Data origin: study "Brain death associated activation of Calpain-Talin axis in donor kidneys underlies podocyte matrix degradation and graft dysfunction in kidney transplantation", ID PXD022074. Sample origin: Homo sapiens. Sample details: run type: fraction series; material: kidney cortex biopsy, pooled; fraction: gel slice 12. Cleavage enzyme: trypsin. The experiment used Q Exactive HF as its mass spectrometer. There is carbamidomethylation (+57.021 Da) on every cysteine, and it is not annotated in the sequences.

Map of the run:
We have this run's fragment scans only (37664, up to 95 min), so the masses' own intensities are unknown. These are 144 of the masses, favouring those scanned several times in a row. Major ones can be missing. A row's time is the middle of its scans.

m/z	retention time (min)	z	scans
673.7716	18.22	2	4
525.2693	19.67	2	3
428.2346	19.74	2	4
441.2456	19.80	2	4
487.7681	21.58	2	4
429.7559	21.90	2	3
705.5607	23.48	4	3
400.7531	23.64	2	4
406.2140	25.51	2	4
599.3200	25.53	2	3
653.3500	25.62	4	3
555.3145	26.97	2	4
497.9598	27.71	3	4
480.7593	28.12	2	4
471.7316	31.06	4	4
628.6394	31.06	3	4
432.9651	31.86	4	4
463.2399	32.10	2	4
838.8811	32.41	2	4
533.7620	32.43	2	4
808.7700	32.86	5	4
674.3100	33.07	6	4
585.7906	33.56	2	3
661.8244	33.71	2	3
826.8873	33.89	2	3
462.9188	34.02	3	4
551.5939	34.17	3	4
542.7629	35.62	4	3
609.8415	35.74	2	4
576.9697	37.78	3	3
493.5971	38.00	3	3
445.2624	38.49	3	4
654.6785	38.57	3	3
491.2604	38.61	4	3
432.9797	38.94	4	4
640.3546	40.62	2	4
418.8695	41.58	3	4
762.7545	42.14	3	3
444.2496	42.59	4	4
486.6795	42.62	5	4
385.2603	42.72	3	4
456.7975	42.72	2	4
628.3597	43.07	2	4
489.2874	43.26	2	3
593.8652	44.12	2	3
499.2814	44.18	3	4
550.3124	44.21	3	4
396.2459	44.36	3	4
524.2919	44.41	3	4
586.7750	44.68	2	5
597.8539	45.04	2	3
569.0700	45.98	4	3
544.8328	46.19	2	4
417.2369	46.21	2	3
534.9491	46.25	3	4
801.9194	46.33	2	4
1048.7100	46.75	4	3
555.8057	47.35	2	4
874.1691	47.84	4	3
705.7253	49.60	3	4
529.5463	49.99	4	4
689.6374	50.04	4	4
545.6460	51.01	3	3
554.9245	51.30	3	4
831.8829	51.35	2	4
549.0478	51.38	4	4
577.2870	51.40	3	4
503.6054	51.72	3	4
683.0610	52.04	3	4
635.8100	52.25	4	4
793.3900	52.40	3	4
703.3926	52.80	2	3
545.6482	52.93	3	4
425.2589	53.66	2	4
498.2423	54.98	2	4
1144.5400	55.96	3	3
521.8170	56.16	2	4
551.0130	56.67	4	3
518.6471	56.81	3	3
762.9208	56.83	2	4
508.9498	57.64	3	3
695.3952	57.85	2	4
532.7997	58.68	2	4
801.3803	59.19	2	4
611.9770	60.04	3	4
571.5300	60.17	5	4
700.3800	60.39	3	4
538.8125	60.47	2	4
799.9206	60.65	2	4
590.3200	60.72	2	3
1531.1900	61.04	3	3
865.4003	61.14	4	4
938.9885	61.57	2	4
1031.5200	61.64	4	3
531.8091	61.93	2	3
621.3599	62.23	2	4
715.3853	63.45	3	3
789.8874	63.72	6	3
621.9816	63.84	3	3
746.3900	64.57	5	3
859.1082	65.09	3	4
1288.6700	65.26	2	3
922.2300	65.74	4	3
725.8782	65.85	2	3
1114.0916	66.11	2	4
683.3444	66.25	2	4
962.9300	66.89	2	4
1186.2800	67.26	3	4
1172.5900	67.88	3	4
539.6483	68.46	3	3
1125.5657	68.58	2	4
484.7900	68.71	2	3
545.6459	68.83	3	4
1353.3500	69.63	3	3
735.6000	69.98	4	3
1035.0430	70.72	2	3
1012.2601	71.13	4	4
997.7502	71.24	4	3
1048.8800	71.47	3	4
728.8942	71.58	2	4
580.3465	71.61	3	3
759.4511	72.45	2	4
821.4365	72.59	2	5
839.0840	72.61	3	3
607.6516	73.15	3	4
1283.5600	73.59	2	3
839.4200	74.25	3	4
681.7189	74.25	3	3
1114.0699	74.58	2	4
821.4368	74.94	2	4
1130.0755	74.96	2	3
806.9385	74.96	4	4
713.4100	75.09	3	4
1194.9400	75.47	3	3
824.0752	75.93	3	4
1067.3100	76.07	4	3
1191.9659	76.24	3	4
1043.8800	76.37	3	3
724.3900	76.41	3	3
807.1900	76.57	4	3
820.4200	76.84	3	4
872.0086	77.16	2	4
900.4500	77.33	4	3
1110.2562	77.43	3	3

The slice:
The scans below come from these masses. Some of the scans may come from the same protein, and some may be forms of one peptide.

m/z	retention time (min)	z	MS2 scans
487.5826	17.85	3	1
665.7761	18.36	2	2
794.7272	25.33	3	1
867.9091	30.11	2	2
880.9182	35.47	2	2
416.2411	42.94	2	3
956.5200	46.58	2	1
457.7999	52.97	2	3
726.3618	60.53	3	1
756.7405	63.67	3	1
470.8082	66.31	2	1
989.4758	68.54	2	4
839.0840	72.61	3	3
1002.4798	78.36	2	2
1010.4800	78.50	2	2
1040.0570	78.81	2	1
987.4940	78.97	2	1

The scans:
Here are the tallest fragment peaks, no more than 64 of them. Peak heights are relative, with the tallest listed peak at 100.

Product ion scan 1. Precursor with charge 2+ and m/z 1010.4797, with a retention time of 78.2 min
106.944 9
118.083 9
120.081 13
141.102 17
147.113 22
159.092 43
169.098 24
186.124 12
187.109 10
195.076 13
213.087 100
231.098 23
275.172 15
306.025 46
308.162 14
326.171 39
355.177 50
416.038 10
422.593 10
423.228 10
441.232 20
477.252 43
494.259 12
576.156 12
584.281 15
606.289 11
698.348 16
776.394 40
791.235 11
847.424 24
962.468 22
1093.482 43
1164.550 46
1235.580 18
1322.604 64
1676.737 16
Proposed sequence: [Acetyl]-TSLPAWSAAMDAGLEAMQK
Chance of being right: 80%
Close rivals: none of these 20%
Annotation: 213.087 -> b2-H2O, 1322.604 -> y13, 355.177 -> internal PAW, 1164.550 -> y11, 1093.482 -> y10, 159.092 -> immonium W, 477.252 -> y4, 776.394 -> y7, 326.171 -> b3-H2O, 847.424 -> y8, 169.098 -> internal PA, 231.098 -> b2, 147.113 -> y1, 962.468 -> y9, 441.232 -> b4, 1235.580 -> y12, 141.102 -> internal PA-CO, 698.348 -> b6, 275.172 -> y2, 584.281 -> internal PAWSAA, 494.259 -> b5-H2O, 606.289 -> y5, 423.228 -> b4-H2O

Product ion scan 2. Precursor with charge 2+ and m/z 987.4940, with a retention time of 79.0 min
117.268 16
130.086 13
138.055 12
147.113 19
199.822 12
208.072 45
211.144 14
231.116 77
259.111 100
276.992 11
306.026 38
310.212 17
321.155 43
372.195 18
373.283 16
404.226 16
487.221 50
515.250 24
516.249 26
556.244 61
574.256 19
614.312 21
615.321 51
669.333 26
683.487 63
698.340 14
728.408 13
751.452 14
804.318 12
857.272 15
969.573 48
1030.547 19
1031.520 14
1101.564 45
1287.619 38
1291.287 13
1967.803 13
Proposed sequence: [Delta:H(2)C(2)]-TMLDSLWAAGQELQAWK
Chance of being right: 90%
Annotation: 259.111 -> b2, 231.116 -> a2, 556.244 -> b5-H2O, 487.221 -> b4, 1101.564 -> y10, 669.333 -> b6-H2O, 147.113 -> y1, 1030.547 -> y9, 574.256 -> b5, 372.195 -> b3, 404.226 -> y3, 130.086 -> y1-NH3

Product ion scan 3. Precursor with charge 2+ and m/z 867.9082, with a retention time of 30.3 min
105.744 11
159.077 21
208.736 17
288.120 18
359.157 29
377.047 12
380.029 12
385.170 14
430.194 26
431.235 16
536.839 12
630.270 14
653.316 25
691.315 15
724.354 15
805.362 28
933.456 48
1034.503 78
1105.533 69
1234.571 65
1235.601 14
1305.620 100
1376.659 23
Proposed sequence: SAEAAAEATKNMEAGAGR
Chance of being right: 99%
Annotation: 1305.620 -> y13, 1034.503 -> y10, 1105.533 -> y11, 1234.571 -> y12, 933.456 -> y9, 359.157 -> b4, 805.362 -> y8, 430.194 -> b5, 653.316 -> y13(2+), 1376.659 -> y14, 159.077 -> b2, 288.120 -> b3, 431.235 -> y5, 691.315 -> y7, 724.354 -> y15(2+), 630.270 -> b7

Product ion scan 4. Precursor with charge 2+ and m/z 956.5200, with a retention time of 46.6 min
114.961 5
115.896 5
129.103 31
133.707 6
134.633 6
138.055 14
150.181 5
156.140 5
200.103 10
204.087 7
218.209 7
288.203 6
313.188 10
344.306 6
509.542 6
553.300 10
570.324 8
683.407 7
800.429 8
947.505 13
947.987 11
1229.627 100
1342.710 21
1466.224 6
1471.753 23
Proposed sequence: QAIKELPQFATGENLPR
Chance of being right: 90%
Annotation: 1229.627 -> y11, 1471.753 -> y13, 1342.710 -> y12, 947.505 -> prec-H2O(2+), 313.188 -> b3, 553.300 -> b5-NH3, 200.103 -> b2, 570.324 -> b5, 800.429 -> y14(2+), 683.407 -> b6

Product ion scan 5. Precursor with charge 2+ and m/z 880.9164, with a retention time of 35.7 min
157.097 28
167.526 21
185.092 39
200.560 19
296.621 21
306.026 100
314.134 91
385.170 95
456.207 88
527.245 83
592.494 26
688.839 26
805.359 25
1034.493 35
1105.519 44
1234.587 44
Proposed sequence: [Delta:H(2)C(2)]-SAEAAAEATKNMEAGAGR
Chance of being right: 40%
Close rivals: none of these 60%
Annotation: 385.170 -> b4, 314.134 -> b3, 456.207 -> b5, 527.245 -> b6, 1234.587 -> y12, 185.092 -> b2, 1034.493 -> y10, 157.097 -> a2, 688.839 -> y14(2+), 805.359 -> y8

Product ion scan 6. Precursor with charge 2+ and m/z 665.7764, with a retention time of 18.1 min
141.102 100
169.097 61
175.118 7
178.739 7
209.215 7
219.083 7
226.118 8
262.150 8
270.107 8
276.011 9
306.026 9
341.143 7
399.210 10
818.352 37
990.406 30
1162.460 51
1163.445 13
Proposed sequence: [Delta:H(2)C(2)]-AAGDGDCGTTHSR
Chance of being right: 80%
Close rivals: none of these 20%
Annotation: 141.102 -> a2, 169.097 -> b2, 1162.460 -> y11, 818.352 -> y7, 990.406 -> y9, 399.210 -> y3, 262.150 -> y2, 226.118 -> b3, 175.118 -> y1, 341.143 -> b4

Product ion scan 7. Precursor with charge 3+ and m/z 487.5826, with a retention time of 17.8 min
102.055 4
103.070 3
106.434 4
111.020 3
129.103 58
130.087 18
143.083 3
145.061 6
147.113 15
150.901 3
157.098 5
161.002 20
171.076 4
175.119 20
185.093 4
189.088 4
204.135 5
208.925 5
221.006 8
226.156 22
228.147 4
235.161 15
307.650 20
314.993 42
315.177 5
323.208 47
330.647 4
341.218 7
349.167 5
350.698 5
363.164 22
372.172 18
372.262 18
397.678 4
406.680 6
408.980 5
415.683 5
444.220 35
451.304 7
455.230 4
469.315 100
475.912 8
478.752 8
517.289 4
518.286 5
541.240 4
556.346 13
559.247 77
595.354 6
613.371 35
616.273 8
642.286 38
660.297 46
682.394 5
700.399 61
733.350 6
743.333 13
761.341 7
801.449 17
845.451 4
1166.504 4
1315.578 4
Proposed sequence: RASEDTTSGSPPKK
Chance of being right: 99%
Annotation: 469.315 -> y4, 559.247 -> b5, 700.399 -> y7, 129.103 -> y1-H2O, 323.208 -> internal PPK, 660.297 -> b6, 642.286 -> b6-H2O, 444.220 -> b4, 613.371 -> y6, 226.156 -> internal PK, 130.087 -> y1-NH3, 372.172 -> b7-H2O(2+), 372.262 -> y3, 801.449 -> y8, 147.113 -> y1, 235.161 -> y4(2+), 556.346 -> y5, 743.333 -> b7-H2O, 761.341 -> b7, 451.304 -> y4-H2O, 595.354 -> y6-H2O, 733.350 -> a7, 145.061 -> internal SG, 157.098 -> internal SP-CO, 315.177 -> b3, 682.394 -> y7-H2O, 415.683 -> b8-H2O(2+), 185.093 -> internal SP, 228.147 -> b2, 541.240 -> b5-H2O, 189.088 -> internal TS, 330.647 -> b6(2+), 171.076 -> internal TS-H2O, 102.055 -> immonium E

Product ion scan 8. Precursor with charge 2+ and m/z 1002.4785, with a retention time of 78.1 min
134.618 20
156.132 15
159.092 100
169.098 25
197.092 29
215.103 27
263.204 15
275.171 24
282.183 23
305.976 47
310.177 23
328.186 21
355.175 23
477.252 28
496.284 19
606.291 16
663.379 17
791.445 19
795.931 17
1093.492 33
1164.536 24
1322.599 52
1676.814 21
Proposed sequence: [Delta:H(2)C(2)]-TSLPAWSAAMDAGLEAMQK
Chance of being right: 85%
Close rivals: none of these 15%
Annotation: 159.092 -> immonium W, 1322.599 -> y13, 1093.492 -> y10, 197.092 -> b2-H2O, 477.252 -> y4, 215.103 -> b2, 169.098 -> internal PA, 1164.536 -> y11, 275.171 -> y2, 355.175 -> internal PAW, 310.177 -> b3-H2O, 282.183 -> internal LPA, 328.186 -> b3, 496.284 -> b5, 606.291 -> y5

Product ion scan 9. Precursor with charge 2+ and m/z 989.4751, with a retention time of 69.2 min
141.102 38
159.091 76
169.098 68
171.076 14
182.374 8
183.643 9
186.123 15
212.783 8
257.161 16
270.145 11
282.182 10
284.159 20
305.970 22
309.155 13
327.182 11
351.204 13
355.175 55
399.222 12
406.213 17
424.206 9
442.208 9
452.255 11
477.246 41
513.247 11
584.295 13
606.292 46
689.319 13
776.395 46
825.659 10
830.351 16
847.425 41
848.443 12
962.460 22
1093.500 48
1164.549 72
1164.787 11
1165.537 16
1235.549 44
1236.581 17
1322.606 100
Relative to scan 8, the neutral mass is about 26.01 Da lighter. Recurring here: that scan's y4, y5, y10, y11 and y13.
Proposed sequence: TSLPAWSAAMDAGLEAMQK
Chance of being right: 99%
Annotation: 1322.606 -> y13, 159.091 -> immonium W, 1164.549 -> y11, 169.098 -> internal PA, 355.175 -> internal PAW, 1093.500 -> y10, 776.395 -> y7, 606.292 -> y5, 847.425 -> y8, 477.246 -> y4, 141.102 -> internal PA-CO, 962.460 -> y9, 284.159 -> b3-H2O, 406.213 -> y3, 257.161 -> y2-H2O, 171.076 -> b2-H2O, 399.222 -> b4, 452.255 -> b5-H2O, 513.247 -> internal PAWSA, 282.182 -> internal LPA, 442.208 -> internal PAWS

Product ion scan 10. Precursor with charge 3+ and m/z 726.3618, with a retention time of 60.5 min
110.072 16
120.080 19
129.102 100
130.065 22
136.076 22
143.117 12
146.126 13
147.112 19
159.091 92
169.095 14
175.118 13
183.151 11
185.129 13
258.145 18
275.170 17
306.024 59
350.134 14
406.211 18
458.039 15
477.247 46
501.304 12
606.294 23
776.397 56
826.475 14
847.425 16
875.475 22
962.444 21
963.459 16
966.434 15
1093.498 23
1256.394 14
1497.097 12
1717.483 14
Compared with scan 9, this peptide measures about 199.13 Da heavier. Shared peaks include that scan's y3, y4, y5, y7, y8, y9 and y10.
Proposed sequence: AKTSLPAWSAAMDAGLEAMQK
Chance of being right: 99%
Annotation: 129.102 -> y1-H2O, 159.091 -> immonium W, 776.397 -> y7, 477.247 -> y4, 606.294 -> y5, 1093.498 -> y10, 962.444 -> y9, 147.112 -> y1, 258.145 -> y2-NH3, 406.211 -> y3, 275.170 -> y2, 847.425 -> y8, 169.095 -> internal PA, 501.304 -> b5

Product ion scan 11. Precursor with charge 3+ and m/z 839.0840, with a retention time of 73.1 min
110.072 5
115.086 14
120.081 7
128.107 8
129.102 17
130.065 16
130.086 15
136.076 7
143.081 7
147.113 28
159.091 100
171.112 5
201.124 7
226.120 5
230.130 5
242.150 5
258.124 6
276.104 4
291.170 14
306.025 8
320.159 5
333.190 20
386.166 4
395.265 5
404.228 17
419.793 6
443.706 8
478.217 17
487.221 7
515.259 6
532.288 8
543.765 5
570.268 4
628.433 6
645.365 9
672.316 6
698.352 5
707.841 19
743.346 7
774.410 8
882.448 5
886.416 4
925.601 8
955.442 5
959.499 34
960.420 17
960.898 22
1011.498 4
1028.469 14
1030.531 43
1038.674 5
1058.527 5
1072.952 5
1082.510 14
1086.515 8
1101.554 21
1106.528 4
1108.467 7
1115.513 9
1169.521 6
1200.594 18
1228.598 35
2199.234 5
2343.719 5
Against scan 2, this peptide measures about 541.26 Da heavier. The peaks in common include scan 2's y1, y3, y9 and y10. Moved by the same mass: that scan's b4 to 1028.469 (b10 here), b5 to 1115.513 (b11 here).
Proposed sequence: AAPGDRTMLDSLWAAGQELQAWK
Chance of being right: 99%
Annotation: 159.091 -> immonium W, 1030.531 -> y9, 1228.598 -> b12, 959.499 -> y8, 147.113 -> y1, 1101.554 -> y10, 333.190 -> y2, 707.841 -> b13(2+), 1200.594 -> a12, 404.228 -> y3, 129.102 -> y1-H2O, 130.086 -> y1-NH3, 1028.469 -> b10, 115.086 -> a2, 645.365 -> y5, 1115.513 -> b11, 532.288 -> y4, 774.410 -> y6, 201.124 -> internal SL, 143.081 -> b2, 258.124 -> internal WA, 515.259 -> y4-NH3, 226.120 -> internal APG, 242.150 -> internal LQ, 230.130 -> internal WA-CO, 386.166 -> internal AGQE

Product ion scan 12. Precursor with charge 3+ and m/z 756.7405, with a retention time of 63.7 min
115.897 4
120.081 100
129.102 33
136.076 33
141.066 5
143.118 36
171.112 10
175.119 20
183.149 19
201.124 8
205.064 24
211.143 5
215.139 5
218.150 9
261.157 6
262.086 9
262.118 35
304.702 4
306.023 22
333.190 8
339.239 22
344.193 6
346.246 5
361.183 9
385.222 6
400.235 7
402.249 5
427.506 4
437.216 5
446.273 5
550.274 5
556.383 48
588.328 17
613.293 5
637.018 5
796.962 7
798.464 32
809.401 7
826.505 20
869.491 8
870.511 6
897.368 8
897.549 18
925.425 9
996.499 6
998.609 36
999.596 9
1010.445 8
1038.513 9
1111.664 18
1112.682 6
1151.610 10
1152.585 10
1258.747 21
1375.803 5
Proposed sequence: M[Oxidation]GGSSGALYGLFLTAAAQPLKAK
Chance of being right: 99%
Annotation: 120.081 -> immonium F, 556.383 -> y5, 998.609 -> y10, 143.118 -> internal GL-CO, 129.102 -> y1-H2O, 136.076 -> immonium Y, 205.064 -> b2, 339.239 -> internal PLK, 1258.747 -> y12, 826.505 -> y8, 183.149 -> internal PL-CO, 1111.664 -> y11, 897.549 -> y9, 171.112 -> internal GL, 262.086 -> b3, 218.150 -> y2, 1010.445 -> b11, 897.368 -> b10, 201.124 -> y2-NH3, 261.157 -> internal LF, 613.293 -> b8-CH4SO, 211.143 -> internal PL, 215.139 -> internal LT, 346.246 -> y3, 141.066 -> b2-CH4SO

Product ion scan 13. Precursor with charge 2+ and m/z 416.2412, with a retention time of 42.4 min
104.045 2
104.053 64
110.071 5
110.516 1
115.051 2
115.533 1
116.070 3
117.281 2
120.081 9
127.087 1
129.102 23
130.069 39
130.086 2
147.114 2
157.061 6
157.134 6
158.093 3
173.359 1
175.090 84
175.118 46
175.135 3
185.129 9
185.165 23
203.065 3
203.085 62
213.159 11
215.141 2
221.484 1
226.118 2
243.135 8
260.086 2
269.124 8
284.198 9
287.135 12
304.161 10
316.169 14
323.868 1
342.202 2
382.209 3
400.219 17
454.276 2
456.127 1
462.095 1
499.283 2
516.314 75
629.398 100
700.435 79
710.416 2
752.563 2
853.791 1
Proposed sequence: MALVLER
Chance of being right: 99%
Annotation: 629.398 -> y5, 175.090 -> a2, 700.435 -> y6, 516.314 -> y4, 104.053 -> immonium M, 203.085 -> b2, 175.118 -> y1, 185.165 -> internal LV-CO, 400.219 -> y3-NH3, 316.169 -> b3, 287.135 -> y2-NH3, 213.159 -> internal LV, 304.161 -> y2, 185.129 -> internal AL, 284.198 -> internal ALV, 243.135 -> internal LE, 157.134 -> internal AL-CO, 158.093 -> y1-NH3, 499.283 -> y4-NH3, 342.202 -> internal VLE, 215.141 -> internal LE-CO

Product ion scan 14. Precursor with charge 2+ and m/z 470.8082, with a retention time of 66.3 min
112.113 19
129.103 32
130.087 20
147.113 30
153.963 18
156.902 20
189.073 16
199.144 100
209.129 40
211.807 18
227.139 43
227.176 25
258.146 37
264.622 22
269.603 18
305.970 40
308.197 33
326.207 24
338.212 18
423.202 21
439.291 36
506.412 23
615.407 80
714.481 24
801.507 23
Proposed sequence: [Delta:H(2)C(2)]-LSVLLLEK
Chance of being right: 90%
Annotation: 199.144 -> a2, 615.407 -> y5, 227.139 -> b2, 209.129 -> b2-H2O, 258.146 -> y2-H2O, 439.291 -> b4, 308.197 -> b3-H2O, 129.103 -> y1-H2O, 147.113 -> y1, 227.176 -> internal LL, 714.481 -> y6, 326.207 -> b3, 801.507 -> y7, 130.087 -> y1-NH3, 112.113 -> a1

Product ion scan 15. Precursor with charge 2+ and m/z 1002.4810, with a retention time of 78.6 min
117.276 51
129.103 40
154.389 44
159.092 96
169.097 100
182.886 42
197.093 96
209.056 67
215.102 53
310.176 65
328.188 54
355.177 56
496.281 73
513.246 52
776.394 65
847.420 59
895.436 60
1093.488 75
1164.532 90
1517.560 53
Proposed sequence: [Delta:H(2)C(2)]-TSLPAWSAAMDAGLEAMQK
Chance of being right: 40%
Close rivals: none of these 60%
Annotation: 169.097 -> internal PA, 197.093 -> b2-H2O, 159.092 -> immonium W, 1164.532 -> y11, 1093.488 -> y10, 496.281 -> b5, 776.394 -> y7, 310.176 -> b3-H2O, 895.436 -> y17(2+), 847.420 -> y8, 355.177 -> internal PAW, 328.188 -> b3, 215.102 -> b2, 513.246 -> internal PAWSA, 129.103 -> y1-H2O

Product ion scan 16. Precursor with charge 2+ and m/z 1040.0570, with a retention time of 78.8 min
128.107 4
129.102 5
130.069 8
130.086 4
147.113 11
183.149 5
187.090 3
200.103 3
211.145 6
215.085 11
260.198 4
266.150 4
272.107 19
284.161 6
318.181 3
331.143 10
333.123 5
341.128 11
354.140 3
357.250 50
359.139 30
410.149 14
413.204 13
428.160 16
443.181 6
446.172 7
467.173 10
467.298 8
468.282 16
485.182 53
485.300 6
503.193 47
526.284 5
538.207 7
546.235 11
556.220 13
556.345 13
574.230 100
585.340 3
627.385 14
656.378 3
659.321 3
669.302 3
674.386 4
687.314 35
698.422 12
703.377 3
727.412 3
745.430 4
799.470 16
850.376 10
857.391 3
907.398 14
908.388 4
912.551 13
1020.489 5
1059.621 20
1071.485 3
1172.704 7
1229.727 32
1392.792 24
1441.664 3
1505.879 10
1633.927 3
Proposed sequence: [Delta:H(2)C(2)]-MGGSSGALYGLFLTAAAQPLK
Chance of being right: 90%
Annotation: 574.230 -> b7, 485.182 -> b6-H2O, 357.250 -> y3, 503.193 -> b6, 687.314 -> b8, 1229.727 -> y12, 359.139 -> b4, 1392.792 -> y13, 1059.621 -> y10, 272.107 -> b3, 799.470 -> y8, 428.160 -> b5-H2O, 468.282 -> y4-NH3, 627.385 -> y6, 907.398 -> b10, 556.345 -> y5, 556.220 -> b7-H2O, 912.551 -> y9, 698.422 -> y7, 147.113 -> y1, 341.128 -> b4-H2O, 546.235 -> a7, 215.085 -> b2, 1505.879 -> y14, 850.376 -> b9, 331.143 -> a4, 467.298 -> y4-H2O, 130.069 -> a1, 1172.704 -> y11, 446.172 -> b5, 211.145 -> internal PL, 129.102 -> y1-H2O, 183.149 -> internal PL-CO, 1020.489 -> b11, 260.198 -> y2, 130.086 -> y1-NH3, 659.321 -> a8, 669.302 -> b8-H2O, 1633.927 -> y16, 200.103 -> internal AQ, 187.090 -> a2, 318.181 -> internal GLF

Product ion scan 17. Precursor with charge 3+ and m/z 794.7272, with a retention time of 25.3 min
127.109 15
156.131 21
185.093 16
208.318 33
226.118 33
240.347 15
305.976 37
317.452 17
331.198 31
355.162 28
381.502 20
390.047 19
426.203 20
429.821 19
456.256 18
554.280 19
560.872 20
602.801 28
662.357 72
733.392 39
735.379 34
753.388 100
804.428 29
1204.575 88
Proposed sequence: [Acetyl]-SRVAPAEPQEAPDSTAAGGSASKR
Chance of being right: 40%
Close rivals: none of these 60%
Annotation: 753.388 -> b7, 1204.575 -> y13, 662.357 -> y7, 733.392 -> y8, 735.379 -> b7-H2O, 226.118 -> internal PQ, 804.428 -> y9, 355.162 -> internal EPQ, 602.801 -> y13(2+), 554.280 -> b10(2+), 456.256 -> b4

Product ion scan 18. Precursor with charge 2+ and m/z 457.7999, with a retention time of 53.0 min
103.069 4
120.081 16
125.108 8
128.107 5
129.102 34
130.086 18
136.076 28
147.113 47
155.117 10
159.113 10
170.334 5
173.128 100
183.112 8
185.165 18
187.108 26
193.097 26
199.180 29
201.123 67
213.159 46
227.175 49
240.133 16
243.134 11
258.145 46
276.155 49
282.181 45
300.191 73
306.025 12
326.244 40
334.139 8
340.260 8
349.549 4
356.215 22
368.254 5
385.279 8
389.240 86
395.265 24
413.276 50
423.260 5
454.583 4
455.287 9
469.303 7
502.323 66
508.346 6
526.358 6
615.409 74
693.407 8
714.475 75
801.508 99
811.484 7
Compared with scan 14, this peptide measures about 26.02 Da lighter. Shared peaks include that scan's y1, y5, y6 and y7. Shifted by that mass: scan 14's b2 to 201.123, b3 to 300.191, b4 to 413.276.
Proposed sequence: LSVLLLEK
Chance of being right: 99%
Annotation: 173.128 -> a2, 801.508 -> y7, 389.240 -> y3, 714.475 -> y6, 615.409 -> y5, 300.191 -> b3, 201.123 -> b2, 502.323 -> y4, 413.276 -> b4, 276.155 -> y2, 227.175 -> internal LL, 147.113 -> y1, 258.145 -> y2-H2O, 213.159 -> internal VL, 282.181 -> b3-H2O, 326.244 -> internal VLL, 129.102 -> y1-H2O, 199.180 -> internal LL-CO, 187.108 -> internal SV, 395.265 -> b4-H2O, 356.215 -> internal LLE, 185.165 -> internal VL-CO, 130.086 -> y1-NH3, 243.134 -> internal LE, 159.113 -> internal SV-CO, 340.260 -> internal LLL, 385.279 -> a4, 183.112 -> b2-H2O, 469.303 -> internal LLLE, 508.346 -> b5-H2O, 526.358 -> b5

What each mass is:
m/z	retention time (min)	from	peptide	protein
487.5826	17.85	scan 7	RASEDTTSGSPPKK	API5
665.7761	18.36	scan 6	[Delta:H(2)C(2)]-AAGDGDCGTTHSR (uncertain)	TKFC, if the peptide is right
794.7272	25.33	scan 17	[Acetyl]-SRVAPAEPQEAPDSTAAGGSASKR (only a guess)	TKFC, if the peptide is right
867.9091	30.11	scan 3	SAEAAAEATKNMEAGAGR	TKFC
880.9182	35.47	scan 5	[Delta:H(2)C(2)]-SAEAAAEATKNMEAGAGR (only a guess)	TKFC, if the peptide is right
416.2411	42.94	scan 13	MALVLER	TKFC
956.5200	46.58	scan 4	QAIKELPQFATGENLPR	API5
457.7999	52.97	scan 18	LSVLLLEK	TKFC
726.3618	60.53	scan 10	AKTSLPAWSAAMDAGLEAMQK	TKFC
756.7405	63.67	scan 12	M[Oxidation]GGSSGALYGLFLTAAAQPLKAK	TKFC
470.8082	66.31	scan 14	[Delta:H(2)C(2)]-LSVLLLEK	TKFC
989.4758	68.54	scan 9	TSLPAWSAAMDAGLEAMQK	TKFC
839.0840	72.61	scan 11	AAPGDRTMLDSLWAAGQELQAWK	TKFC
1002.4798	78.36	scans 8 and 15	[Delta:H(2)C(2)]-TSLPAWSAAMDAGLEAMQK	TKFC
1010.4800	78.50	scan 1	[Acetyl]-TSLPAWSAAMDAGLEAMQK (uncertain)	TKFC, if the peptide is right
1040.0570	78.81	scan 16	[Delta:H(2)C(2)]-MGGSSGALYGLFLTAAAQPLK	TKFC
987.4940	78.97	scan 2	[Delta:H(2)C(2)]-TMLDSLWAAGQELQAWK	TKFC

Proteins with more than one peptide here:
- Scans 2, 3, 8, 9, 10, 11, 12, 13, 14, 16 and 18: 9 peptides of Triokinase/FMN cyclase (TKFC, Q3LXA3). These scans cover residues 374-380, 435-484, 488-510 and 526-543 of its 575 residues. Scans 1, 5, 6, 15 and 17 may belong here too.
- Scans 4 and 7: 2 peptides of Apoptosis inhibitor 5 (API5, Q9BZZ5). These scans cover residues 81-97 and 455-468 of its 524 residues.